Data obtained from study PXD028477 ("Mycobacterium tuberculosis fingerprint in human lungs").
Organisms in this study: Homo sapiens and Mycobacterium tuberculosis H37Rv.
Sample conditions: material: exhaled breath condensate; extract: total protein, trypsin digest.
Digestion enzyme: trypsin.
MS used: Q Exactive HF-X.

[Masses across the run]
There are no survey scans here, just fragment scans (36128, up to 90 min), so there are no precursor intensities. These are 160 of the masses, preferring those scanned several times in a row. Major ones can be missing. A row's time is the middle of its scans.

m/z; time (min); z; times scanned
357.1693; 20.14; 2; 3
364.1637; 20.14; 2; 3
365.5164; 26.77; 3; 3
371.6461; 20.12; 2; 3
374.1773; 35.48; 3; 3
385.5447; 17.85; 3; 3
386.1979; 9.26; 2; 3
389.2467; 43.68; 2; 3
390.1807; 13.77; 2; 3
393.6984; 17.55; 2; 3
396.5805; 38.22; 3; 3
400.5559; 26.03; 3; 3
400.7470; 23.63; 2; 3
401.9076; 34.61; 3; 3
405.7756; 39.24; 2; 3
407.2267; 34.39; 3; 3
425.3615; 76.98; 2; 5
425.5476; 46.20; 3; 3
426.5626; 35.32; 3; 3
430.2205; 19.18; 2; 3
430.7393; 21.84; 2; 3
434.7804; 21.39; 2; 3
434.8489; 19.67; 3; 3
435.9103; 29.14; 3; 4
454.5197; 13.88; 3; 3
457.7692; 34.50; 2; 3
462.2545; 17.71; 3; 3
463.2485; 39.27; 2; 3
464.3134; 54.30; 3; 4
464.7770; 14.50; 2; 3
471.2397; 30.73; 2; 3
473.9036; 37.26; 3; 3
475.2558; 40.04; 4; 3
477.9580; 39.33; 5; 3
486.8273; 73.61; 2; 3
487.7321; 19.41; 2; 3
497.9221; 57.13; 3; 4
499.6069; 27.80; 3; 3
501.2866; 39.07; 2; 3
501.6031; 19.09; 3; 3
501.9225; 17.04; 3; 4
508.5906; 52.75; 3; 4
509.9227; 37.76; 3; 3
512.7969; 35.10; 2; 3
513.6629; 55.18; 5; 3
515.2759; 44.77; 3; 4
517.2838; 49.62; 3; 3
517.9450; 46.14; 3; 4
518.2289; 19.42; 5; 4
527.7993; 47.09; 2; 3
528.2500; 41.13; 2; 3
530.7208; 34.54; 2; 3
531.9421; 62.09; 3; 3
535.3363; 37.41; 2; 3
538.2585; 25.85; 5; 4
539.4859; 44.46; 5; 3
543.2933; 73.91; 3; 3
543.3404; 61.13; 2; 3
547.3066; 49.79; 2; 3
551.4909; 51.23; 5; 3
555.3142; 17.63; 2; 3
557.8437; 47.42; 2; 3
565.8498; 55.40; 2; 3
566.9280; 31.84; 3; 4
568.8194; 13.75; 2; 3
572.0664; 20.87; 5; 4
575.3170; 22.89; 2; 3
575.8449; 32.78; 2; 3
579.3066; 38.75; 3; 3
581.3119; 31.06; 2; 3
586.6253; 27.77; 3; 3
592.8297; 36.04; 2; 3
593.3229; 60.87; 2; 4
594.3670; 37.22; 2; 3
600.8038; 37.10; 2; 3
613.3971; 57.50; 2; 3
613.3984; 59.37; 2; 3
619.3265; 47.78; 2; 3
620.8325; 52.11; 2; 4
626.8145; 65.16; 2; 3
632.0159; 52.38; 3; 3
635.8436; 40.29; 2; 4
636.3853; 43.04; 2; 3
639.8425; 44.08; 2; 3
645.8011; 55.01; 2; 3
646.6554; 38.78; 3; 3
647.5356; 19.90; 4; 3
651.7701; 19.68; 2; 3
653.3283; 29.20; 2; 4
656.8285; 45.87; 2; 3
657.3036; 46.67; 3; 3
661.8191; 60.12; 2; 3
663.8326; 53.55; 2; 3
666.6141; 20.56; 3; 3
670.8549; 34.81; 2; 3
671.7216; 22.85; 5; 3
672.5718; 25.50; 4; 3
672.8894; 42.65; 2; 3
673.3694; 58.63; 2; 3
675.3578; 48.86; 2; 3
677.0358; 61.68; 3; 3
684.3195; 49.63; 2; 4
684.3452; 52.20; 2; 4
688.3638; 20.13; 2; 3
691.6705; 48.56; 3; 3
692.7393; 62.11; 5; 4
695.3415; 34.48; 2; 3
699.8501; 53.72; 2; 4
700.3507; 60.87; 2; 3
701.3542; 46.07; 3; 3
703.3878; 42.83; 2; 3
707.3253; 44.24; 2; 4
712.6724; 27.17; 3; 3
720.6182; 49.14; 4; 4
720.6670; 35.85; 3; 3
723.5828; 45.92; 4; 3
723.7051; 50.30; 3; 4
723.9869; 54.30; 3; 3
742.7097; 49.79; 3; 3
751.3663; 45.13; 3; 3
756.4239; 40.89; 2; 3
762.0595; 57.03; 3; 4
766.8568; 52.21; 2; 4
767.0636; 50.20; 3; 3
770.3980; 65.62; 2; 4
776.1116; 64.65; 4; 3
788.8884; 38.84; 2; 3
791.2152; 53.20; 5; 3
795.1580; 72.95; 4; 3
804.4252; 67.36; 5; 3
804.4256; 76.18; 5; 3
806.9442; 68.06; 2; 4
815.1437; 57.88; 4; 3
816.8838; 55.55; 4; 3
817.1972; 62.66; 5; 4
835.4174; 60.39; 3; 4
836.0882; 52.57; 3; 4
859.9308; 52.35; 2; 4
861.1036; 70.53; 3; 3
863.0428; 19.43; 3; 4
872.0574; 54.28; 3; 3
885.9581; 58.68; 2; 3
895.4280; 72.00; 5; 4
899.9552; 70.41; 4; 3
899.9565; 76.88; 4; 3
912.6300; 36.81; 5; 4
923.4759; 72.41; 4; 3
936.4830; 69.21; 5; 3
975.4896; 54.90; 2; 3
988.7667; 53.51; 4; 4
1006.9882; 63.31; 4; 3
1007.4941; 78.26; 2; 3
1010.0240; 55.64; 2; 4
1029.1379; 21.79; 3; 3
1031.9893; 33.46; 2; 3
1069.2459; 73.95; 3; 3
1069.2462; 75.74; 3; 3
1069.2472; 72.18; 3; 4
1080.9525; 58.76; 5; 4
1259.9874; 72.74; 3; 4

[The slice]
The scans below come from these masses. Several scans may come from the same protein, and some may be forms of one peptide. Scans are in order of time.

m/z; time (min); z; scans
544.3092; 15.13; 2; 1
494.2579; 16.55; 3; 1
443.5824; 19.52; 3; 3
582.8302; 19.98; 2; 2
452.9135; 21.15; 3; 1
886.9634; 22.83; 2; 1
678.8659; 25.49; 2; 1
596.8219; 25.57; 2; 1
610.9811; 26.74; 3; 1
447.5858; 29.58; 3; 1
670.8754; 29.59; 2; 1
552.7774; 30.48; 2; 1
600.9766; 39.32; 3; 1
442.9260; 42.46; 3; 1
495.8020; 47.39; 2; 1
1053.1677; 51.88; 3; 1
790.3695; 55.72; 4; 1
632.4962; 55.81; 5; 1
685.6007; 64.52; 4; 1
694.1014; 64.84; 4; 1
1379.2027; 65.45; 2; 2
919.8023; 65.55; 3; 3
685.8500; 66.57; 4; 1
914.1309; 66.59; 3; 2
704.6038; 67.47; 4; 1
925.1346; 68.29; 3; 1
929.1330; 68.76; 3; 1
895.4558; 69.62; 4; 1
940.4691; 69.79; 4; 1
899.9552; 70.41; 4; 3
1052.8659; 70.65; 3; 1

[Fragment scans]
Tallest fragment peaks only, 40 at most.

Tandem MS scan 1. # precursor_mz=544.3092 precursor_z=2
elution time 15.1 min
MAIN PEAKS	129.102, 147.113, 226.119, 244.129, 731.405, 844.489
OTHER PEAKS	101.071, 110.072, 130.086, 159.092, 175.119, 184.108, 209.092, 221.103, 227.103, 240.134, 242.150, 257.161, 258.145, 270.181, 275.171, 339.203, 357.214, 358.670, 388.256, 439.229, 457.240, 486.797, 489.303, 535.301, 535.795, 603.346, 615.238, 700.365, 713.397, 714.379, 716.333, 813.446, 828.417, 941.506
What each peak is:
m/z 129.10: y1-H2O
m/z 844.49: y7
m/z 226.12: b2-H2O
m/z 731.41: y6
m/z 147.11: y1
m/z 244.13: b2
m/z 130.09: y1-NH3
m/z 258.15: y2-NH3
m/z 603.35: y5
m/z 714.38: y6-NH3
m/z 357.21: b3
m/z 339.20: b3-H2O
m/z 275.17: y2
m/z 257.16: y2-H2O
m/z 101.07: Imm-Q
m/z 486.80: y8²⁺
m/z 535.80: prec-NH3²⁺
m/z 457.24: internal-IQNT
m/z 489.30: y4
m/z 700.37: b6
m/z 713.40: y6-H2O
m/z 242.15: internal-IQ
m/z 388.26: y3
m/z 227.10: b2-NH3
m/z 941.51: b8
m/z 813.45: b7
m/z 535.30: prec-H2O²⁺
Match: DKIQNTLQK (confidence 0.99)

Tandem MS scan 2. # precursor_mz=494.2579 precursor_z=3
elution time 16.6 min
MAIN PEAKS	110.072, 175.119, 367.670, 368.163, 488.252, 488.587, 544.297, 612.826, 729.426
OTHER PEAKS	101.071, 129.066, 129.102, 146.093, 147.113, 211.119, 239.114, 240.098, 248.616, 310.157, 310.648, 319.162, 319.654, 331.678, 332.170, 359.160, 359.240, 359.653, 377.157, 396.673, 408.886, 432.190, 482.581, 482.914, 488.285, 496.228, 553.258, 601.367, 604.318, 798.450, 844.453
What each peak is:
m/z 729.43: y7
m/z 367.67: b6-H2O²⁺
m/z 488.59: prec-NH3³⁺
m/z 368.16: b6-NH3²⁺
m/z 612.83: y11²⁺
m/z 488.25: prec-H2O³⁺
m/z 110.07: Imm-H
m/z 175.12: y1
m/z 544.30: y10²⁺
m/z 319.16: b5²⁺
m/z 359.24: y3
m/z 408.89: y11³⁺
m/z 488.29: y4
m/z 129.07: internal-GA
m/z 101.07: a1
m/z 239.11: b2-H2O
m/z 310.65: b5-NH3²⁺
m/z 496.23: internal-HSRD
m/z 601.37: y5
m/z 844.45: y8
m/z 240.10: b2-NH3
m/z 377.16: b3-NH3
m/z 432.19: b8-NH3²⁺
m/z 310.16: b5-H2O²⁺
m/z 604.32: y11-NH3²⁺
m/z 396.67: b7-NH3²⁺
m/z 553.26: b10-NH3²⁺
Match: QQHSRDGALELAR (confidence 0.99)

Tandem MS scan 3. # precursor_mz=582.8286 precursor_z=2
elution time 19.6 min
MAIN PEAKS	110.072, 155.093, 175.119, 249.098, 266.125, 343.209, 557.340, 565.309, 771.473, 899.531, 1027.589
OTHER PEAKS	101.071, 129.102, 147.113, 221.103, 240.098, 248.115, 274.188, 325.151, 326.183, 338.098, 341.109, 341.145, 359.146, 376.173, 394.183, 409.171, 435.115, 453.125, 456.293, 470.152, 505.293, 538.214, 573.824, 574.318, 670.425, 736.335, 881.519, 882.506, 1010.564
What each peak is:
m/z 110.07: Imm-H
m/z 899.53: y8
m/z 1027.59: y9
m/z 266.13: b2
m/z 771.47: y7
m/z 343.21: y3
m/z 249.10: b2-NH3
m/z 175.12: y1
m/z 557.34: y5
m/z 505.29: y9-H2O²⁺
m/z 670.43: y6
m/z 326.18: y3-NH3
m/z 376.17: b3-H2O
m/z 248.12: b2-H2O
m/z 882.51: y8-NH3
m/z 1010.56: y9-NH3
m/z 881.52: y8-H2O
m/z 101.07: Imm-Q
m/z 456.29: y4
m/z 574.32: prec-NH3²⁺
m/z 573.82: prec-H2O²⁺
m/z 394.18: b3
Match: HQQTITIPAR (confidence 0.99)

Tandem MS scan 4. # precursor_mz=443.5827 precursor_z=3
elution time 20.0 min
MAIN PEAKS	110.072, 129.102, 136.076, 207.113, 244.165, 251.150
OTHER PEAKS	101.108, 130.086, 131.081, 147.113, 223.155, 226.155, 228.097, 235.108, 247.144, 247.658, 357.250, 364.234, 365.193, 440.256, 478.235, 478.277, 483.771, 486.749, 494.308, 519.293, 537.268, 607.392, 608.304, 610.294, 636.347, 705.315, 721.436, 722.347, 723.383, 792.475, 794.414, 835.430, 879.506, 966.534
What each peak is:
m/z 129.10: y1-H2O
m/z 244.17: y2
m/z 136.08: Imm-Y
m/z 110.07: Imm-H
m/z 207.11: internal-YA-CO
m/z 251.15: internal-LH
m/z 147.11: y1
m/z 235.11: internal-YA
m/z 357.25: y3
m/z 835.43: b8
m/z 226.16: y2-H2O
m/z 966.53: y9
m/z 486.75: b9²⁺
m/z 483.77: y9²⁺
m/z 721.44: y6
m/z 130.09: y1-NH3
m/z 494.31: y4
m/z 722.35: b7
m/z 365.19: internal-NLH
m/z 223.16: internal-LH-CO
m/z 478.28: internal-NLHL
m/z 879.51: y8
m/z 364.23: internal-LHL
m/z 792.48: y7
m/z 440.26: y8²⁺
m/z 247.66: y4²⁺
m/z 607.39: y5
m/z 537.27: b5
m/z 101.11: a1
m/z 478.24: b9-NH3²⁺
m/z 608.30: b6
m/z 705.32: b7-NH3
m/z 519.29: y10²⁺
Match: KYASSANLHLPK (confidence 0.99)

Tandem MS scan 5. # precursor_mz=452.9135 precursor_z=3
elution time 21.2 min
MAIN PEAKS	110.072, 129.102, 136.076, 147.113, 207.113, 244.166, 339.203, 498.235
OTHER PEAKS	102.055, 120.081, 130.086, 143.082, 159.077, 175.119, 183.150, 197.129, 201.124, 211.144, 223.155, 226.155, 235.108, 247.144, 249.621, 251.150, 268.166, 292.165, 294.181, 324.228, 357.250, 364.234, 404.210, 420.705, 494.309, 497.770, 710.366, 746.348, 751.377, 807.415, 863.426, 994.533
What each peak is:
m/z 129.10: y1-H2O
m/z 110.07: Imm-H
m/z 244.17: y2
m/z 136.08: Imm-Y
m/z 147.11: y1
m/z 130.09: y1-NH3
m/z 994.53: y9
m/z 863.43: b8
m/z 226.16: y2-H2O
m/z 357.25: y3
m/z 292.17: b2
m/z 494.31: y4
m/z 497.77: y9²⁺
m/z 364.23: internal-LHL
Match: KYAS(+27.99)SANLHLPK (confidence 0.45); or KYASS(+27.99)ANLHLPK (confidence 0.40)
The site of the modification is ambiguous.

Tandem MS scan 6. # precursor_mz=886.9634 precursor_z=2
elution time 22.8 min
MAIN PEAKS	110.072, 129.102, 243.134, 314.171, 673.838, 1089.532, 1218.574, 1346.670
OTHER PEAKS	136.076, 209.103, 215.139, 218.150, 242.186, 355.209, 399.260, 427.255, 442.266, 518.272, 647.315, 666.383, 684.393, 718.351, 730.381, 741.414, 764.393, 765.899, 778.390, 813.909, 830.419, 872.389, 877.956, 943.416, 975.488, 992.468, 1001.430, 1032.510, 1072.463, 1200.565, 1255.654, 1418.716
What each peak is:
m/z 314.17: b3
m/z 1218.57: y12
m/z 1089.53: y11
m/z 129.10: y1-H2O
m/z 243.13: b2
m/z 1346.67: y13
m/z 673.84: y13²⁺
m/z 110.07: Imm-H
m/z 355.21: y3
m/z 518.27: y4
m/z 684.39: b6
m/z 765.90: y15²⁺
m/z 399.26: a4
m/z 1200.57: y12-H2O
m/z 1032.51: y10
m/z 730.38: y14²⁺
m/z 427.26: b4
m/z 242.19: internal-LK
m/z 1418.72: b14
m/z 218.15: y2
m/z 666.38: b6-H2O
m/z 877.96: prec-H2O²⁺
m/z 718.35: y6
m/z 813.91: b16²⁺
m/z 975.49: y9
m/z 778.39: b15²⁺
m/z 215.14: a2
m/z 647.32: y5
m/z 209.10: internal-HA
m/z 1255.65: b13
m/z 741.41: b7
m/z 830.42: y16²⁺
m/z 442.27: internal-EALK
m/z 136.08: Imm-Y
Match: LEALKEGGGSLAEYHAK (confidence 0.99)

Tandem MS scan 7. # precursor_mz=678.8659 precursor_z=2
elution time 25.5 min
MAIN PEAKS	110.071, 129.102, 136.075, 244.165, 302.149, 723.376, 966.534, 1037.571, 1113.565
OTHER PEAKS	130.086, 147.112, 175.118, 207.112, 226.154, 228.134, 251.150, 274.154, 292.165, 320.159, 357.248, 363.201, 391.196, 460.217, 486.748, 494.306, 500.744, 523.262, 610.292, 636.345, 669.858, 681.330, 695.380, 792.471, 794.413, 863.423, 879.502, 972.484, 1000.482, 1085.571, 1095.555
Compared with scan 4, this peptide measures about 27.99 Da heavier. Recurring here: scan 4's y1, y2, y3, y4, y7, y8 and y9. Shifted by that mass, divided by the ion's charge: that scan's b8 to 863.42, b9²⁺ to 500.74.
What each peak is:
m/z 244.17: y2
m/z 302.15: b2-H2O
m/z 129.10: a1
m/z 1113.57: b10
m/z 966.53: y9
m/z 136.08: Imm-Y
m/z 1037.57: y10
m/z 110.07: Imm-H
m/z 363.20: a3
m/z 1000.48: b9
m/z 147.11: y1
m/z 879.50: y8
m/z 357.25: y3
m/z 320.16: b2
m/z 292.17: a2
m/z 226.15: y2-H2O
m/z 1085.57: a10
m/z 391.20: b3
m/z 500.74: b9²⁺
m/z 130.09: y1-NH3
m/z 972.48: a9
m/z 494.31: y4
m/z 228.13: internal-NL
m/z 1095.56: b10-H2O
m/z 863.42: b8
m/z 251.15: internal-LH
m/z 669.86: prec-H2O²⁺
m/z 460.22: b4-H2O
m/z 792.47: y7
Match: (+27.99)-KYASSANLHLPK (confidence 0.70); or K(+27.99)YASSANLHLPK (confidence 0.10)
The site of the modification is ambiguous.

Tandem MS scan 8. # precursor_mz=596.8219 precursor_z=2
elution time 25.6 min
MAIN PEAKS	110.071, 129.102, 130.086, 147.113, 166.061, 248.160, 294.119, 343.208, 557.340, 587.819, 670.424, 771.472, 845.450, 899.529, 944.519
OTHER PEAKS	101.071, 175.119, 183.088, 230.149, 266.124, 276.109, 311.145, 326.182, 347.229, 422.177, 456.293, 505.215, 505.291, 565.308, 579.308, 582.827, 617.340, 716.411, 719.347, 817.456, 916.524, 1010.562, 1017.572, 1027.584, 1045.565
Compared with scan 3, the neutral mass is about 27.99 Da heavier. Recurring here: that scan's y1, y3, y4, y5, y6, y7, y8 and y9. Moved by the same mass: scan 3's b2 to 294.12, b3 to 422.18.
What each peak is:
m/z 899.53: y8
m/z 587.82: prec-H2O²⁺
m/z 771.47: y7
m/z 343.21: y3
m/z 110.07: Imm-H
m/z 294.12: b2
m/z 557.34: y5
m/z 166.06: b1
m/z 670.42: y6
m/z 1027.58: y9
m/z 175.12: y1
m/z 266.12: a2
m/z 276.11: b2-H2O
m/z 505.22: b4-H2O
m/z 326.18: y3-NH3
m/z 422.18: b3
m/z 719.35: b6-H2O
m/z 1010.56: y9-NH3
m/z 505.29: y9-H2O²⁺
m/z 456.29: y4
m/z 101.07: Imm-Q
Match: (+27.99)-HQQTITIPAR (confidence 0.90)

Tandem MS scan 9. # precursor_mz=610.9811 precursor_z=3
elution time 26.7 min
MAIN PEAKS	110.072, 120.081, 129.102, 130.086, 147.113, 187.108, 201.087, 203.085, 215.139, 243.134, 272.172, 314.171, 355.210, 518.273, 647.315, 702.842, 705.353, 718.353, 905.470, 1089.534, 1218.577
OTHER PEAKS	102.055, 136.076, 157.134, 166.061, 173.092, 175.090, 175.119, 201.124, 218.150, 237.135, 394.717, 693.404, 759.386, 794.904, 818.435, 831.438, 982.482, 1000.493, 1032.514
Against scan 6, the neutral mass is about 58.01 Da heavier. The peaks in common include scan 6's y2, y3, y4, y5, y6, y10, y11 and y12. Moved by the same mass, divided by the ion's charge: that scan's y13²⁺ to 702.84, y14²⁺ to 759.39, y15²⁺ to 794.90.
What each peak is:
m/z 215.14: a2
m/z 129.10: y1-H2O
m/z 718.35: y6
m/z 243.13: b2
m/z 110.07: Imm-H
m/z 1089.53: y11
m/z 147.11: y1
m/z 1218.58: y12
m/z 647.32: y5
m/z 518.27: y4
m/z 130.09: y1-NH3
m/z 201.09: internal-EA
m/z 314.17: b3
m/z 702.84: y13²⁺
m/z 355.21: y3
m/z 173.09: internal-EA-CO
m/z 102.06: Imm-E
m/z 218.15: y2
m/z 136.08: Imm-Y
m/z 794.90: y15²⁺
m/z 201.12: y2-NH3
m/z 1000.49: b10
m/z 982.48: b10-H2O
m/z 831.44: y7
m/z 1032.51: y10
m/z 759.39: y14²⁺
Match: LEALK(+58.01)EGGGSLAEYHAK (confidence 0.75)

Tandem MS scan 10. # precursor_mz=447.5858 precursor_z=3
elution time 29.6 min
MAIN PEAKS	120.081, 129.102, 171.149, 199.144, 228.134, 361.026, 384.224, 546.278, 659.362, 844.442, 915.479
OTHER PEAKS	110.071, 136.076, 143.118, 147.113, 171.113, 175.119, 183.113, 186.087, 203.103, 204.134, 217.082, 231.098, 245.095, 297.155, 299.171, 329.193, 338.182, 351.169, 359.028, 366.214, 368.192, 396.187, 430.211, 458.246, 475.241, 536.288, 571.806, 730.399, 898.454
What each peak is:
m/z 171.15: a2
m/z 546.28: y4
m/z 659.36: y5
m/z 915.48: y8
m/z 844.44: y7
m/z 228.13: internal-VAG
m/z 199.14: b2
m/z 730.40: y6
m/z 475.24: y3
m/z 186.09: internal-AN
m/z 571.81: y11²⁺
m/z 338.18: y2
m/z 136.08: Imm-Y
m/z 299.17: internal-NAL
m/z 110.07: Imm-H
m/z 143.12: internal-VA-CO
m/z 898.45: y8-NH3
m/z 171.11: internal-VA
m/z 458.25: y8²⁺
m/z 536.29: y10²⁺
Match: VVAGVANALAHRY (confidence 0.99)

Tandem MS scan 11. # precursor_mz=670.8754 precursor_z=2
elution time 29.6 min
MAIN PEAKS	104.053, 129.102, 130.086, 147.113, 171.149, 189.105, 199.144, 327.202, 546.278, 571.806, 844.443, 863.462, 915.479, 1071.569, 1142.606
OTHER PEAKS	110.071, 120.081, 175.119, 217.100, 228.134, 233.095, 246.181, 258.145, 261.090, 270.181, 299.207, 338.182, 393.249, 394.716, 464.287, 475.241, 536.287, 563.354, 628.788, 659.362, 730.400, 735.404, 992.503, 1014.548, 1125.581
The same neutral mass as scan 10, at another charge and at about the same time. The peaks in common include that scan's y3, y4, y5, y6, y7, y8, y10²⁺ and y11²⁺.
What each peak is:
m/z 1142.61: y11
m/z 915.48: y8
m/z 171.15: a2
m/z 199.14: b2
m/z 844.44: y7
m/z 1071.57: y10
m/z 327.20: b4
m/z 571.81: y11²⁺
m/z 546.28: y4
m/z 110.07: Imm-H
m/z 659.36: y5
m/z 228.13: internal-VAG
m/z 730.40: y6
m/z 475.24: y3
m/z 338.18: y2
m/z 1014.55: y9
m/z 299.21: a4
m/z 270.18: b3
m/z 536.29: y10²⁺
m/z 1125.58: y11-NH3
Match: VVAGVANALAHRY (confidence 0.99)

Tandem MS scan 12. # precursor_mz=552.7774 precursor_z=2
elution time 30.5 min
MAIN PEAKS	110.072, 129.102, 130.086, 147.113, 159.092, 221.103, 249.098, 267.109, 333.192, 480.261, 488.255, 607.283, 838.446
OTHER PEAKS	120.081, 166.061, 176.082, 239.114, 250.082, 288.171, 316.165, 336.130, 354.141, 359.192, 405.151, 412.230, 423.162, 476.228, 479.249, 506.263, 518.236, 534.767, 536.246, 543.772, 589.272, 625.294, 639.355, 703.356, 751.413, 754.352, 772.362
What each peak is:
m/z 159.09: Imm-W
m/z 249.10: b2-H2O
m/z 267.11: b2
m/z 838.45: y7
m/z 333.19: y2
m/z 147.11: y1
m/z 607.28: b6-H2O
m/z 130.09: y1-NH3
m/z 110.07: Imm-H
m/z 488.26: y8²⁺
m/z 129.10: y1-H2O
m/z 480.26: y3
m/z 751.41: y6
m/z 625.29: b6
m/z 336.13: b3-H2O
m/z 120.08: Imm-F
m/z 536.25: b5-H2O
m/z 543.77: prec-H2O²⁺
m/z 359.19: internal-SSLA
m/z 754.35: b7-H2O
m/z 423.16: b4-H2O
m/z 772.36: b7
m/z 239.11: a2
m/z 316.17: y2-NH3
m/z 479.25: y8-H2O²⁺
m/z 354.14: b3
Match: EHSSLAFWK (confidence 0.99)

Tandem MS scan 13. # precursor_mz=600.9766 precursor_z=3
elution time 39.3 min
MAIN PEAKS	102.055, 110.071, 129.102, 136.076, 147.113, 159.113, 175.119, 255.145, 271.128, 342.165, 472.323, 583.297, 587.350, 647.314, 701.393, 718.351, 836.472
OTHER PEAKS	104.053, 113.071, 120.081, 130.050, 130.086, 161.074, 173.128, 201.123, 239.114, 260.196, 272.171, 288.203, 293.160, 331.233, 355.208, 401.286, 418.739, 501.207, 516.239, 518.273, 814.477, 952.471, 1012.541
What each peak is:
m/z 342.17: b3
m/z 718.35: y6
m/z 271.13: b2
m/z 129.10: y1-H2O
m/z 110.07: Imm-H
m/z 102.06: Imm-E
m/z 136.08: Imm-Y
m/z 647.31: y5
m/z 147.11: y1
m/z 518.27: y4
m/z 201.12: y2-NH3
m/z 355.21: y3
m/z 952.47: b10-H2O
m/z 501.21: internal-AEYH
m/z 130.09: y1-NH3
Match: (+27.99)-LEALKEGGGSLAEYHAK (confidence 0.40)

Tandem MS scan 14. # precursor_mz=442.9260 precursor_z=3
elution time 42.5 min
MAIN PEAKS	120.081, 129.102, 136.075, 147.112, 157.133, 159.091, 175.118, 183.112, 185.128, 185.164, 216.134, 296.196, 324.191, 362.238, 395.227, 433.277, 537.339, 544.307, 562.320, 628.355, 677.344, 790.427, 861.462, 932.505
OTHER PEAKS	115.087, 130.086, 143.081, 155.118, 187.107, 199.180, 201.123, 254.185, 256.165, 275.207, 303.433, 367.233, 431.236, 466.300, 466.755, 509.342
What each peak is:
m/z 129.10: y1-H2O
m/z 677.34: y6
m/z 932.51: y9
m/z 861.46: y8
m/z 790.43: y7
m/z 185.13: internal-LA
m/z 544.31: y5-H2O
m/z 157.13: internal-LA-CO
m/z 537.34: b6
m/z 433.28: y4
m/z 296.20: internal-S(-18.01)IL
m/z 216.13: internal-SK
m/z 562.32: y5
m/z 147.11: y1
m/z 362.24: y3
m/z 183.11: internal-S(-18.01)I
m/z 431.24: y8²⁺
m/z 130.09: y1-NH3
m/z 155.12: internal-S(-18.01)I-CO
m/z 275.21: y2
m/z 509.34: a6
m/z 115.09: internal-AA-CO
m/z 367.23: internal-S(-18.01)ILA
m/z 143.08: internal-AA
m/z 466.76: y9²⁺
m/z 466.30: b5
m/z 254.19: a3
m/z 256.17: internal-LAA
Match: VS(-18.01)ILAAIDEASKK (confidence 0.40)

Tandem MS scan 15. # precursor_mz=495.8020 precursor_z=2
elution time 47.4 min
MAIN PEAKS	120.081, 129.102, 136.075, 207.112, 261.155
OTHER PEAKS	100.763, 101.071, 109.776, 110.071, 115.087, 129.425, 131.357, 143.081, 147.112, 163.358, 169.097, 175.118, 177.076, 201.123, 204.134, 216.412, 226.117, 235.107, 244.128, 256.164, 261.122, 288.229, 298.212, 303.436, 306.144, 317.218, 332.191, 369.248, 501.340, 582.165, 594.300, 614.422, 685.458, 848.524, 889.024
What each peak is:
m/z 136.08: Imm-Y
m/z 129.10: y1-H2O
m/z 207.11: internal-AY-CO
m/z 614.42: y6
m/z 685.46: y7
m/z 235.11: internal-AY
m/z 115.09: a2
m/z 147.11: y1
m/z 317.22: y3
m/z 143.08: b2
m/z 204.13: y2
m/z 501.34: y5
m/z 306.14: b3
m/z 298.21: internal-LAL
m/z 256.16: internal-ALA
m/z 369.25: internal-ALAL
m/z 848.52: y8
Match: AAYALALLGK (confidence 0.99)

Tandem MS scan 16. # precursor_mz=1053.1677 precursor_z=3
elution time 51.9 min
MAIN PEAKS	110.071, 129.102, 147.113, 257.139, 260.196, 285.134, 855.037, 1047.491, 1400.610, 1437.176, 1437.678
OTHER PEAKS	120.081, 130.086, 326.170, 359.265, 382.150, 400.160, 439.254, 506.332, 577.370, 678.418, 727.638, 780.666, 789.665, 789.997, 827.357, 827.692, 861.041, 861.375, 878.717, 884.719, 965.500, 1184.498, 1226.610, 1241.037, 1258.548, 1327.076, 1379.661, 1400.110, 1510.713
What each peak is:
m/z 110.07: Imm-H
m/z 285.13: b2
m/z 1437.68: y26²⁺ 13C
m/z 257.14: a2
m/z 129.10: y1-H2O
m/z 260.20: y2
m/z 147.11: y1
m/z 1047.49: prec-NH3³⁺
m/z 1437.18: y26²⁺
m/z 1400.61: b25²⁺ 13C
m/z 120.08: Imm-F
m/z 400.16: b3
m/z 382.15: b3-H2O
m/z 1510.71: y27²⁺
m/z 1379.66: y25²⁺
m/z 359.27: y3
m/z 130.09: y1-NH3
m/z 506.33: y4
m/z 965.50: y17²⁺
m/z 1400.11: b25²⁺
m/z 678.42: y6
m/z 577.37: y5
Match: HFDGSYSTFGEHRGNSEGNTWLTAFVLK (confidence 0.90)

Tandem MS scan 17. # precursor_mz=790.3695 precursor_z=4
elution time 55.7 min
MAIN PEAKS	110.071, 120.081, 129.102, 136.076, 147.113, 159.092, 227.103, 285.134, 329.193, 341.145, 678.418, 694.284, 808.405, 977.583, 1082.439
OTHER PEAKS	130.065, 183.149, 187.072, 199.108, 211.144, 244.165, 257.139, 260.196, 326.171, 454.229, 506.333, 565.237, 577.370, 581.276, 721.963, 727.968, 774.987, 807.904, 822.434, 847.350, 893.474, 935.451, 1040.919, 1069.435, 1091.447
Compared with scan 16, this peptide measures about 0.97 Da heavier. Shared peaks include that scan's b2, y1, y2, y4, y5 and y6.
What each peak is:
m/z 129.10: y1-H2O
m/z 159.09: Imm-W
m/z 678.42: y6
m/z 136.08: Imm-Y
m/z 110.07: Imm-H
m/z 120.08: Imm-F
m/z 285.13: b2
m/z 977.58: y8
m/z 147.11: y1
m/z 694.28: b19³⁺
m/z 1082.44: b20-H2O²⁺
m/z 260.20: y2
m/z 1040.92: b19²⁺
m/z 257.14: a2
m/z 847.35: b15²⁺
m/z 727.97: b20³⁺
m/z 577.37: y5
m/z 1091.45: b20²⁺
m/z 565.24: b15³⁺
m/z 187.07: internal-GE
m/z 506.33: y4
Match: HFDGSYSTFGEHRGN(+0.98)SEGNTWLTAFVLK (confidence 0.70)

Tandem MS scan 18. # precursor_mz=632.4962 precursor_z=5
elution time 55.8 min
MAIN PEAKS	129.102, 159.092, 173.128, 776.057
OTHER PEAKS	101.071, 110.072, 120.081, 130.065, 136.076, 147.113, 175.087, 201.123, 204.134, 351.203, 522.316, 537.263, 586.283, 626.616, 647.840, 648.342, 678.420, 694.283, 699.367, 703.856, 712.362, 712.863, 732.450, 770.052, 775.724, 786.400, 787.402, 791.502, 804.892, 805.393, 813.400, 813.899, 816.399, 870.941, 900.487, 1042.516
What each peak is:
m/z 159.09: Imm-W
m/z 129.10: y1-H2O
m/z 110.07: Imm-H
m/z 120.08: Imm-F
m/z 678.42: y6
m/z 791.50: y7
m/z 136.08: Imm-Y
m/z 694.28: b19³⁺
m/z 147.11: y1
Match: HFDGSYSTFGEHRGNSEGN(+0.98)TWLTAFVLK (confidence 0.25); or HFDGSYSTFGEHRGN(+0.98)SEGNTWLTAFVLK (confidence 0.25)
The site of the modification is ambiguous.

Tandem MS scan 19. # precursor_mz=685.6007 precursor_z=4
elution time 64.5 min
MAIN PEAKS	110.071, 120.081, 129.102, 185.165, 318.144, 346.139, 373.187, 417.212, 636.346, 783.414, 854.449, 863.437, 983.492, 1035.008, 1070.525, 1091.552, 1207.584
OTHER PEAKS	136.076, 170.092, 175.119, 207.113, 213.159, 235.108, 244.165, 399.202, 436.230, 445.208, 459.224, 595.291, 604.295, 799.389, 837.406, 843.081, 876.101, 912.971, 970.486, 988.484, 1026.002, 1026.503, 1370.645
What each peak is:
m/z 185.17: a2
m/z 1070.53: y9
m/z 110.07: Imm-H
m/z 120.08: Imm-F
m/z 346.14: internal-D(-18.01)TF
m/z 1035.01: y17²⁺
m/z 1207.58: y10
m/z 854.45: y7
m/z 783.41: y6
m/z 1091.55: y18²⁺
m/z 983.49: y8
m/z 863.44: y14²⁺
m/z 636.35: y5
m/z 970.49: y16²⁺
m/z 136.08: Imm-Y
m/z 604.30: y10²⁺
m/z 843.08: y21³⁺
m/z 459.22: internal-D(-18.01)TFL
m/z 912.97: y15²⁺
m/z 1026.50: y17-H2O²⁺ 13C
m/z 1370.65: y11
m/z 175.12: y1
m/z 207.11: internal-FS-CO
m/z 799.39: y13²⁺
m/z 1026.00: y17-H2O²⁺
m/z 213.16: b2
m/z 445.21: internal-VD(-18.01)TF
m/z 235.11: internal-FS
m/z 436.23: y3
m/z 876.10: y22³⁺
m/z 595.29: y10-H2O²⁺
Match: LVD(-18.01)TFLEDVKNLYHSEAFSINFR (confidence 0.45); or LVDT(-18.01)FLEDVKNLYHSEAFSINFR (confidence 0.40)
The site of the modification is ambiguous.

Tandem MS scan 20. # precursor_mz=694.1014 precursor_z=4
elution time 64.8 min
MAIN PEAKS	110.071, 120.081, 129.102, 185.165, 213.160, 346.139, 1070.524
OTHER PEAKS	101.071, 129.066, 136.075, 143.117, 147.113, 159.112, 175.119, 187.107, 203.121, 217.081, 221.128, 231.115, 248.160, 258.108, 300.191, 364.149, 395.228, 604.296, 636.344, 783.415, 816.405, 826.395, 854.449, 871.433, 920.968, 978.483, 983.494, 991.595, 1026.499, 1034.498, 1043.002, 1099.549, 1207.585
What each peak is: no ion series assigned
Match: no peptide assigned

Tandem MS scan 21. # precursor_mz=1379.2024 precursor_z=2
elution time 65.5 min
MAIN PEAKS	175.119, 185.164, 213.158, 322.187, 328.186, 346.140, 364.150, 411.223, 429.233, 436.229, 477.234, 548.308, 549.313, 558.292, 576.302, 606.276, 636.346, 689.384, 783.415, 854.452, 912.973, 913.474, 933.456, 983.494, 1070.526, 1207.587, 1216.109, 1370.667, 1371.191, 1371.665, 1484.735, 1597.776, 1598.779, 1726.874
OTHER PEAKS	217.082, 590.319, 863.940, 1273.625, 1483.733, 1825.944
What each peak is:
m/z 1207.59: y10
m/z 1070.53: y9
m/z 636.35: y5
m/z 436.23: y3
m/z 1598.78: y13 13C
m/z 175.12: y1
m/z 854.45: y7
m/z 576.30: b5
m/z 429.23: b4
m/z 477.23: internal-DTFL
m/z 933.46: b8
m/z 783.42: y6
m/z 558.29: b5-H2O
m/z 328.19: b3
m/z 549.31: y4
m/z 1484.74: y12 13C
m/z 1597.78: y13
m/z 364.15: internal-DTF
m/z 346.14: internal-DTF-H2O
m/z 213.16: b2
m/z 185.16: a2
m/z 411.22: b4-H2O
m/z 548.31: a5
m/z 322.19: y2
m/z 983.49: y8
m/z 689.38: b6
m/z 912.97: y15²⁺
m/z 1483.73: y12
m/z 217.08: internal-DT
Match: LVDTFLEDVKNLYHSEAFSINFR (confidence 0.99)

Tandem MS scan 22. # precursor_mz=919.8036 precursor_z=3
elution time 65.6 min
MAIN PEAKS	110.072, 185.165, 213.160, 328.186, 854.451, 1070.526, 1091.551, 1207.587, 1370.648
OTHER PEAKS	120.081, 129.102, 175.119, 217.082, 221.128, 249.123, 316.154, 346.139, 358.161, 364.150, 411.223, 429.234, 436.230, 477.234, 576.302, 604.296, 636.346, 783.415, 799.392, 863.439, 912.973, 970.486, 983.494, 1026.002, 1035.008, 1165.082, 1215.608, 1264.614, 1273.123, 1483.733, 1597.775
Same neutral mass as scan 21, at another charge and at about the same time. Shared peaks include scan 21's y6, y7, y8, y9, y10, y12, y13 and y15²⁺.
What each peak is:
m/z 185.17: a2
m/z 1070.53: y9
m/z 1207.59: y10
m/z 213.16: b2
m/z 854.45: y7
m/z 110.07: Imm-H
m/z 1091.55: y18²⁺
m/z 1370.65: y11
m/z 328.19: b3
m/z 1035.01: y17²⁺
m/z 346.14: internal-DTF-H2O
m/z 912.97: y15²⁺
m/z 983.49: y8
m/z 120.08: Imm-F
m/z 783.42: y6
m/z 863.44: y14²⁺
m/z 1273.12: y21²⁺
m/z 429.23: b4
m/z 217.08: internal-DT
m/z 604.30: y10²⁺
m/z 364.15: internal-DTF
m/z 636.35: y5
m/z 970.49: y16²⁺
m/z 1597.78: y13
m/z 477.23: internal-DTFL
m/z 1165.08: y19²⁺
m/z 1483.73: y12
m/z 411.22: b4-H2O
m/z 358.16: internal-LED
m/z 175.12: y1
m/z 436.23: y3
m/z 576.30: b5
m/z 249.12: internal-TF
m/z 1026.00: y17-H2O²⁺
m/z 1264.61: y21-NH3²⁺
m/z 221.13: internal-TF-CO
m/z 799.39: y13²⁺
m/z 1215.61: y20²⁺
Match: LVDTFLEDVKNLYHSEAFSINFR (confidence 0.99)

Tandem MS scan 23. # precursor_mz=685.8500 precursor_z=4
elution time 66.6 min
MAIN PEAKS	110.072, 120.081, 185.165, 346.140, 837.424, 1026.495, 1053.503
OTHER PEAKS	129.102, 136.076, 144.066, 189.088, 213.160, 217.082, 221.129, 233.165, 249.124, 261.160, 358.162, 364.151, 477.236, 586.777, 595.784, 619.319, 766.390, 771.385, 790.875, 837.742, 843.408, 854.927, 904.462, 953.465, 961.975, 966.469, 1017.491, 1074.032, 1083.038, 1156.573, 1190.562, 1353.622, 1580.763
Compared with scan 22, this peptide measures about 17.02 Da lighter. Shared peaks include that scan's b2. Moved by the same mass: scan 22's y5 to 619.32, y6 to 766.39, y7 to 837.42, y8 to 966.47, y9 to 1053.50.
What each peak is:
m/z 185.17: a2
m/z 120.08: Imm-F
m/z 1053.50: y9
m/z 1026.50: y17²⁺
m/z 346.14: internal-DTF-H2O
m/z 110.07: Imm-H
m/z 837.42: y7
m/z 213.16: b2
m/z 1190.56: y10
m/z 766.39: y6
m/z 619.32: y5
m/z 1083.04: y18²⁺
m/z 961.98: y16²⁺
m/z 966.47: y8
m/z 364.15: internal-DTF
m/z 217.08: internal-DT
m/z 854.93: y14²⁺
m/z 904.46: y15²⁺
m/z 595.78: y10²⁺
m/z 1353.62: y11
m/z 1017.49: y17-H2O²⁺
m/z 136.08: Imm-Y
m/z 771.39: y19³⁺
m/z 189.09: internal-DT-CO
m/z 221.13: internal-TF-CO
m/z 233.17: internal-FL-CO
m/z 843.41: y21³⁺
m/z 1580.76: y13
m/z 249.12: internal-TF
m/z 790.88: y13²⁺
m/z 1156.57: y19²⁺
m/z 477.24: internal-DTFL
m/z 261.16: internal-FL
m/z 953.47: y16-NH3²⁺
m/z 358.16: internal-LED
m/z 1074.03: y18-H2O²⁺
m/z 586.78: y10-H2O²⁺
Match: LVDTFLEDVKNLYHSEAFSIN(-17.03)FR (confidence 0.70)

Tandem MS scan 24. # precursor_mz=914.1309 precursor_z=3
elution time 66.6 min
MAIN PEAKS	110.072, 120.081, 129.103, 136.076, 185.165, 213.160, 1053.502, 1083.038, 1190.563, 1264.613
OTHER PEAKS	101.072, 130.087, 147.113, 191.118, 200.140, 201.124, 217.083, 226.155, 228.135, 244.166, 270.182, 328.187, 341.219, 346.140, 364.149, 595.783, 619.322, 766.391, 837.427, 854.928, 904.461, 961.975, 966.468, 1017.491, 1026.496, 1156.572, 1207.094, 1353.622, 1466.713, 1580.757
Relative to scan 22, the neutral mass is about 17.02 Da lighter. Recurring here: scan 22's b2 and b3. Shifted by that mass: that scan's y5 to 619.32, y6 to 766.39, y7 to 837.43, y8 to 966.47, y9 to 1053.50.
What each peak is:
m/z 120.08: Imm-F
m/z 185.17: a2
m/z 136.08: Imm-Y
m/z 110.07: Imm-H
m/z 1053.50: y9
m/z 1190.56: y10
m/z 1083.04: y18²⁺
m/z 1264.61: y21²⁺
m/z 213.16: b2
m/z 1353.62: y11
m/z 1026.50: y17²⁺
m/z 837.43: y7
m/z 966.47: y8
m/z 961.98: y16²⁺
m/z 1156.57: y19²⁺
m/z 1580.76: y13
m/z 904.46: y15²⁺
m/z 766.39: y6
m/z 228.14: internal-NL
m/z 328.19: b3
m/z 200.14: internal-NL-CO
m/z 217.08: internal-DT
m/z 1466.71: y12
m/z 201.12: internal-SI
m/z 619.32: y5
m/z 346.14: internal-DTF-H2O
m/z 854.93: y14²⁺
m/z 1207.09: y20²⁺
m/z 595.78: y10²⁺
m/z 364.15: internal-DTF
m/z 1017.49: y17-H2O²⁺
Match: LVDTFLEDVKNLYHSEAFSIN(-17.03)FR (confidence 0.70)

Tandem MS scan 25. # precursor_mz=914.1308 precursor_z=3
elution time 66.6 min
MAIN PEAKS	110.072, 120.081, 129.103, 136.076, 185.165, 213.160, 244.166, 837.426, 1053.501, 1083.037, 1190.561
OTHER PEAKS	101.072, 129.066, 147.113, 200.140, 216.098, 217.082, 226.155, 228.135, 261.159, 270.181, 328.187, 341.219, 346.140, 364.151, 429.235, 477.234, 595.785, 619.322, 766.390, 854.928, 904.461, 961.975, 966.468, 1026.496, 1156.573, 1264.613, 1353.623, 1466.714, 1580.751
Against scan 22, the neutral mass is about 17.02 Da lighter. The peaks in common include scan 22's b2, b3 and b4. Moved by the same mass: scan 22's y5 to 619.32, y6 to 766.39, y7 to 837.43, y8 to 966.47, y9 to 1053.50.
What each peak is:
m/z 120.08: Imm-F
m/z 185.17: a2
m/z 136.08: Imm-Y
m/z 1053.50: y9
m/z 110.07: Imm-H
m/z 1190.56: y10
m/z 213.16: b2
m/z 1083.04: y18²⁺
m/z 837.43: y7
m/z 1353.62: y11
m/z 1026.50: y17²⁺
m/z 904.46: y15²⁺
m/z 966.47: y8
m/z 1264.61: y21²⁺
m/z 228.14: internal-NL
m/z 200.14: internal-NL-CO
m/z 1580.75: y13
m/z 766.39: y6
m/z 619.32: y5
m/z 328.19: b3
m/z 346.14: internal-DTF-H2O
m/z 961.98: y16²⁺
m/z 854.93: y14²⁺
m/z 1156.57: y19²⁺
m/z 364.15: internal-DTF
m/z 429.24: b4
m/z 217.08: internal-DT
m/z 595.79: y10²⁺
m/z 1466.71: y12
m/z 477.23: internal-DTFL
m/z 261.16: internal-FL
Match: LVDTFLEDVKNLYHSEAFSIN(-17.03)FR (confidence 0.70)

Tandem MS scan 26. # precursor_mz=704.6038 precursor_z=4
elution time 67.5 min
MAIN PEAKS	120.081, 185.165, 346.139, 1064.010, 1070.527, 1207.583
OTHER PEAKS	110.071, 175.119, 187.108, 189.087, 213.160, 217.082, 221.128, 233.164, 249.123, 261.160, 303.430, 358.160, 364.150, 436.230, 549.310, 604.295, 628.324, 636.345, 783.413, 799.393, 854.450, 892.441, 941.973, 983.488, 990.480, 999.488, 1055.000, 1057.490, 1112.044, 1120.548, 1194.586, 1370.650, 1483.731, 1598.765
Compared with scan 21, this peptide measures about 58.00 Da heavier. Shared peaks include that scan's y4, y5, y6, y7, y8, y9, y10 and y12. Shifted by that mass, divided by the ion's charge: scan 21's y15²⁺ to 941.97.
What each peak is:
m/z 185.17: a2
m/z 120.08: Imm-F
m/z 1070.53: y9
m/z 346.14: internal-DTF-H2O
m/z 1207.58: y10
m/z 1064.01: y17²⁺
m/z 213.16: b2
m/z 892.44: y14²⁺
m/z 364.15: internal-DTF
m/z 999.49: y16²⁺
m/z 1370.65: y11
m/z 854.45: y7
m/z 1120.55: y18²⁺
m/z 783.41: y6
m/z 110.07: Imm-H
m/z 217.08: internal-DT
m/z 233.16: internal-FL-CO
m/z 983.49: y8
m/z 799.39: y13²⁺
m/z 941.97: y15²⁺
m/z 1055.00: y17-H2O²⁺
m/z 221.13: internal-TF-CO
m/z 636.35: y5
m/z 261.16: internal-FL
m/z 604.30: y10²⁺
m/z 628.32: y15³⁺
m/z 436.23: y3
m/z 1112.04: y18-NH3²⁺
m/z 1483.73: y12
m/z 189.09: internal-DT-CO
m/z 358.16: internal-LED
m/z 549.31: y4
m/z 249.12: internal-TF
m/z 175.12: y1
m/z 990.48: y16-H2O²⁺
Match: LVDTFLEDVK(+58.01)NLYHSEAFSINFR (confidence 0.75)

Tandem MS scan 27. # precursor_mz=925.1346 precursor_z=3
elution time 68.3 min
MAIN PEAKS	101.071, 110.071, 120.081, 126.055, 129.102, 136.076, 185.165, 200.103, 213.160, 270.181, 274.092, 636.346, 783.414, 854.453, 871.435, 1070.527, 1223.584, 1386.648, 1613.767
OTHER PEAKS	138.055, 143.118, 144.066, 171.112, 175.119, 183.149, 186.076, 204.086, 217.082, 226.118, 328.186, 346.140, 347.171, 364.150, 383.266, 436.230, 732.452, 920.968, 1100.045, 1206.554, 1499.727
Relative to scan 21, the neutral mass is about 15.99 Da heavier. Shared peaks include that scan's b2, b3, y1, y3, y5, y6, y7 and y9. Moved by the same mass, divided by the ion's charge: scan 21's y10 to 1223.58, y12 to 1499.73, y13 to 1613.77, y15²⁺ to 920.97.
What each peak is:
m/z 120.08: Imm-F
m/z 185.17: a2
m/z 136.08: Imm-Y
m/z 213.16: b2
m/z 783.41: y6
m/z 636.35: y5
m/z 854.45: y7
m/z 110.07: Imm-H
m/z 1613.77: y13
m/z 871.44: y14²⁺
m/z 1223.58: y10
m/z 1386.65: y11
m/z 1070.53: y9
m/z 1499.73: y12
m/z 175.12: y1
m/z 1206.55: y10-NH3
m/z 217.08: internal-DT
m/z 346.14: internal-DTF-H2O
m/z 328.19: b3
m/z 920.97: y15²⁺
m/z 436.23: y3
m/z 364.15: internal-DTF
Match: LVDTFLEDVKNLYH(+15.99)SEAFSINFR (confidence 0.75)

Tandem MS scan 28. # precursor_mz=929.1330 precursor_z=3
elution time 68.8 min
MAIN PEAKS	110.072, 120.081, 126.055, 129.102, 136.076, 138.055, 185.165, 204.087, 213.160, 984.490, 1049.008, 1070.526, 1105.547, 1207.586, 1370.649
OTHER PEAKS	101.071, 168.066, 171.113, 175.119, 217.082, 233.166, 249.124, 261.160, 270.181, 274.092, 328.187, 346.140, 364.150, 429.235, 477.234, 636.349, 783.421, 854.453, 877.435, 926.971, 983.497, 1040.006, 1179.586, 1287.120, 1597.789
Compared with scan 21, this peptide measures about 27.99 Da heavier. Shared peaks include scan 21's y1, y5, y6, y7, y8, y9, y10 and y13. Moved by the same mass, divided by the ion's charge: that scan's y15²⁺ to 926.97.
What each peak is:
m/z 120.08: Imm-F
m/z 185.17: a2
m/z 1207.59: y10
m/z 1070.53: y9
m/z 1370.65: y11
m/z 213.16: b2
m/z 136.08: Imm-Y
m/z 1049.01: y17²⁺
m/z 1105.55: y18²⁺
m/z 984.49: y16²⁺
m/z 110.07: Imm-H
m/z 854.45: y7
m/z 1287.12: y21²⁺
m/z 926.97: y15²⁺
m/z 217.08: internal-DT
m/z 346.14: internal-DTF-H2O
m/z 175.12: y1
m/z 636.35: y5
m/z 983.50: y8
m/z 328.19: b3
m/z 1597.79: y13
m/z 877.44: y14²⁺
m/z 364.15: internal-DTF
m/z 783.42: y6
m/z 1040.01: y17-H2O²⁺
m/z 233.17: internal-FL-CO
m/z 249.12: internal-TF
m/z 429.24: b4
m/z 261.16: internal-FL
m/z 477.23: internal-DTFL
Match: LVDTFLEDVK(+27.99)NLYHSEAFSINFR (confidence 0.90)

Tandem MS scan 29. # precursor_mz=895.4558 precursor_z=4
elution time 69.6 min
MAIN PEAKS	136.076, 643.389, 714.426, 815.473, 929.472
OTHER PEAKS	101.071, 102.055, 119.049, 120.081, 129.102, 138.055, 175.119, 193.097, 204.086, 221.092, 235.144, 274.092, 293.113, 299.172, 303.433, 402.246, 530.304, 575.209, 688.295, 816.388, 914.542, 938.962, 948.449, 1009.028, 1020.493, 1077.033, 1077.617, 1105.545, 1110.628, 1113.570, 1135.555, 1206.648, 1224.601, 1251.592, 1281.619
What each peak is:
m/z 136.08: Imm-Y
m/z 815.47: y7
m/z 929.47: b9
m/z 714.43: y6
m/z 643.39: y5
m/z 530.30: y4
m/z 914.54: y8
m/z 120.08: Imm-F
m/z 938.96: b17²⁺
m/z 175.12: y1
m/z 402.25: y3
m/z 1251.59: b22²⁺
m/z 1020.49: b18²⁺
m/z 1105.55: b20²⁺
m/z 688.30: b7
m/z 102.06: Imm-E
m/z 293.11: internal-YE
m/z 1206.65: y10
m/z 193.10: internal-GY-CO
m/z 816.39: b8
m/z 1077.03: b19²⁺
m/z 1135.56: b30³⁺
m/z 221.09: internal-GY
m/z 575.21: b6
m/z 101.07: Imm-Q
Match: DSAD(-18.01)GFLKIPSKMDFELYLGYEYVTALQNLR (confidence 0.30); or D(-18.01)SADGFLKIPSKMDFELYLGYEYVTALQNLR (confidence 0.30); or DS(-18.01)ADGFLKIPSKMDFELYLGYEYVTALQNLR (confidence 0.20)
The site of the modification is ambiguous.

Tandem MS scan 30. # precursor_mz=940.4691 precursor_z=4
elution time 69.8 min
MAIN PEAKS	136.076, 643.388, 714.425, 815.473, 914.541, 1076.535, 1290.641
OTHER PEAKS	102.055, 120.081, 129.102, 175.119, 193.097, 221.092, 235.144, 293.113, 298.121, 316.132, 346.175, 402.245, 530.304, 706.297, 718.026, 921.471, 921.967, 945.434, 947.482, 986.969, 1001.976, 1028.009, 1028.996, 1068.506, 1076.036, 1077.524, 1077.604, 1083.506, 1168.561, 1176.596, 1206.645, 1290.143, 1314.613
What each peak is:
m/z 136.08: Imm-Y
m/z 815.47: y7
m/z 643.39: y5
m/z 714.43: y6
m/z 914.54: y8
m/z 530.30: y4
m/z 175.12: y1
m/z 947.48: b9
m/z 1077.60: y9
m/z 120.08: Imm-F
m/z 293.11: internal-YE
m/z 402.25: y3
m/z 193.10: internal-GY-CO
m/z 1206.65: y10
m/z 221.09: internal-GY
m/z 102.06: Imm-E
m/z 1029.00: b17²⁺
m/z 706.30: b7
Match: DSADGFLKIPSK(+162.05)MDFELYLGYEYVTALQNLR (confidence 0.35)

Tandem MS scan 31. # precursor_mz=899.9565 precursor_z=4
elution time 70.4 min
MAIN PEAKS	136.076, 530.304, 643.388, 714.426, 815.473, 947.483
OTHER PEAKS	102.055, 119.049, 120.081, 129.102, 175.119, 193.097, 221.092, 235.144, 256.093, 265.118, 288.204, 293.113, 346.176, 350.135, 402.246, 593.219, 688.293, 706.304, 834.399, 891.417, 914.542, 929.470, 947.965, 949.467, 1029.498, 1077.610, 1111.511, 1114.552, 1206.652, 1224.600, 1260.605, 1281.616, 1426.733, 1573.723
What each peak is:
m/z 136.08: Imm-Y
m/z 815.47: y7
m/z 643.39: y5
m/z 714.43: y6
m/z 947.48: b9
m/z 530.30: y4
m/z 914.54: y8
m/z 1077.61: y9
m/z 402.25: y3
m/z 175.12: y1
m/z 706.30: b7
m/z 293.11: internal-YE
m/z 947.97: b17²⁺
m/z 193.10: internal-GY-CO
m/z 1260.61: b22²⁺
m/z 1114.55: b20²⁺
m/z 593.22: b6
m/z 1029.50: b18²⁺
m/z 1206.65: y10
m/z 221.09: internal-GY
m/z 102.06: Imm-E
m/z 120.08: Imm-F
m/z 834.40: b8
m/z 929.47: b9-H2O
m/z 350.14: internal-GYE
m/z 688.29: b7-H2O
m/z 256.09: b3-H2O
m/z 288.20: y2
m/z 1426.73: y12
m/z 265.12: internal-YE-CO
m/z 891.42: b16²⁺
Match: DSADGFLKIPSKMDFELYLGYEYVTALQNLR (confidence 0.99)

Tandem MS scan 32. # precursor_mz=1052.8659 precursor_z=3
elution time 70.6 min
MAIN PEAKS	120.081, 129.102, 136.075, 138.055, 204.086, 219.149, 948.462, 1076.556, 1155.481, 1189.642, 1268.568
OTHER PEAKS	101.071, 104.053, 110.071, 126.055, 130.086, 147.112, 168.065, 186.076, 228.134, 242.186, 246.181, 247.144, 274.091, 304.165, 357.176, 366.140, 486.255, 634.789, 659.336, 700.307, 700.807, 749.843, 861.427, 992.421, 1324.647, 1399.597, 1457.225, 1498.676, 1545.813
What each peak is:
m/z 129.10: y1-H2O
m/z 120.08: Imm-F
m/z 948.46: y9
m/z 1076.56: y10
m/z 136.08: Imm-Y
m/z 1189.64: y11
m/z 1268.57: b10
m/z 1155.48: b9
m/z 1498.68: b12
m/z 1399.60: b11
m/z 861.43: y8
m/z 147.11: y1
m/z 246.18: y2
m/z 992.42: b8
m/z 634.79: b10²⁺
m/z 749.84: b12²⁺
m/z 242.19: b2
m/z 104.05: Imm-M
m/z 101.07: Imm-Q
m/z 1545.81: y14
m/z 357.18: internal-IEN
m/z 700.81: b11²⁺ 13C
m/z 700.31: b11²⁺
m/z 130.09: y1-NH3
m/z 486.26: b4
m/z 228.13: internal-NI
Match: KLEDDFDEYIMVIENIIKSGSDEVQVK (confidence 0.99)

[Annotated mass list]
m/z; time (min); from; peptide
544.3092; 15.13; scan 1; DKIQNTLQK
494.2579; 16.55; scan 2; QQHSRDGALELAR
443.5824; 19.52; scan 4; KYASSANLHLPK
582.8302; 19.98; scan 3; HQQTITIPAR
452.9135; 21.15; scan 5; KYAS(+27.99)SANLHLPK (site uncertain)
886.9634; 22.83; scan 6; LEALKEGGGSLAEYHAK
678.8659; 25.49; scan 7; (+27.99)-KYASSANLHLPK (site uncertain)
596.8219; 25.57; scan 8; (+27.99)-HQQTITIPAR
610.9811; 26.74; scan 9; LEALK(+58.01)EGGGSLAEYHAK (uncertain)
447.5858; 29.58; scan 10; VVAGVANALAHRY
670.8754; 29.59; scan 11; VVAGVANALAHRY
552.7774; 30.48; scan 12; EHSSLAFWK
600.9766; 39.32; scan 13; (+27.99)-LEALKEGGGSLAEYHAK (only a guess)
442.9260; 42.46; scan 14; VS(-18.01)ILAAIDEASKK (only a guess)
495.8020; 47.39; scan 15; AAYALALLGK
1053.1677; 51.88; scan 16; HFDGSYSTFGEHRGNSEGNTWLTAFVLK
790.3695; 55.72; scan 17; HFDGSYSTFGEHRGN(+0.98)SEGNTWLTAFVLK (uncertain)
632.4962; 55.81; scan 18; HFDGSYSTFGEHRGNSEGN(+0.98)TWLTAFVLK (only a guess)
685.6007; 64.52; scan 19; LVD(-18.01)TFLEDVKNLYHSEAFSINFR (site uncertain)
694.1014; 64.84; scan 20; unknown
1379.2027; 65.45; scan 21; LVDTFLEDVKNLYHSEAFSINFR
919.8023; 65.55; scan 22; LVDTFLEDVKNLYHSEAFSINFR
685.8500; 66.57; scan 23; LVDTFLEDVKNLYHSEAFSIN(-17.03)FR (uncertain)
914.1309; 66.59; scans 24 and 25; LVDTFLEDVKNLYHSEAFSIN(-17.03)FR (uncertain)
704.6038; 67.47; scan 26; LVDTFLEDVK(+58.01)NLYHSEAFSINFR (uncertain)
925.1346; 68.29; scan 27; LVDTFLEDVKNLYH(+15.99)SEAFSINFR (uncertain)
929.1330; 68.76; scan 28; LVDTFLEDVK(+27.99)NLYHSEAFSINFR
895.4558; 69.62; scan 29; DSAD(-18.01)GFLKIPSKMDFELYLGYEYVTALQNLR (site uncertain)
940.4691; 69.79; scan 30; DSADGFLKIPSK(+162.05)MDFELYLGYEYVTALQNLR (only a guess)
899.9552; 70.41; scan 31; DSADGFLKIPSKMDFELYLGYEYVTALQNLR
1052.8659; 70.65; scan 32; KLEDDFDEYIMVIENIIKSGSDEVQVK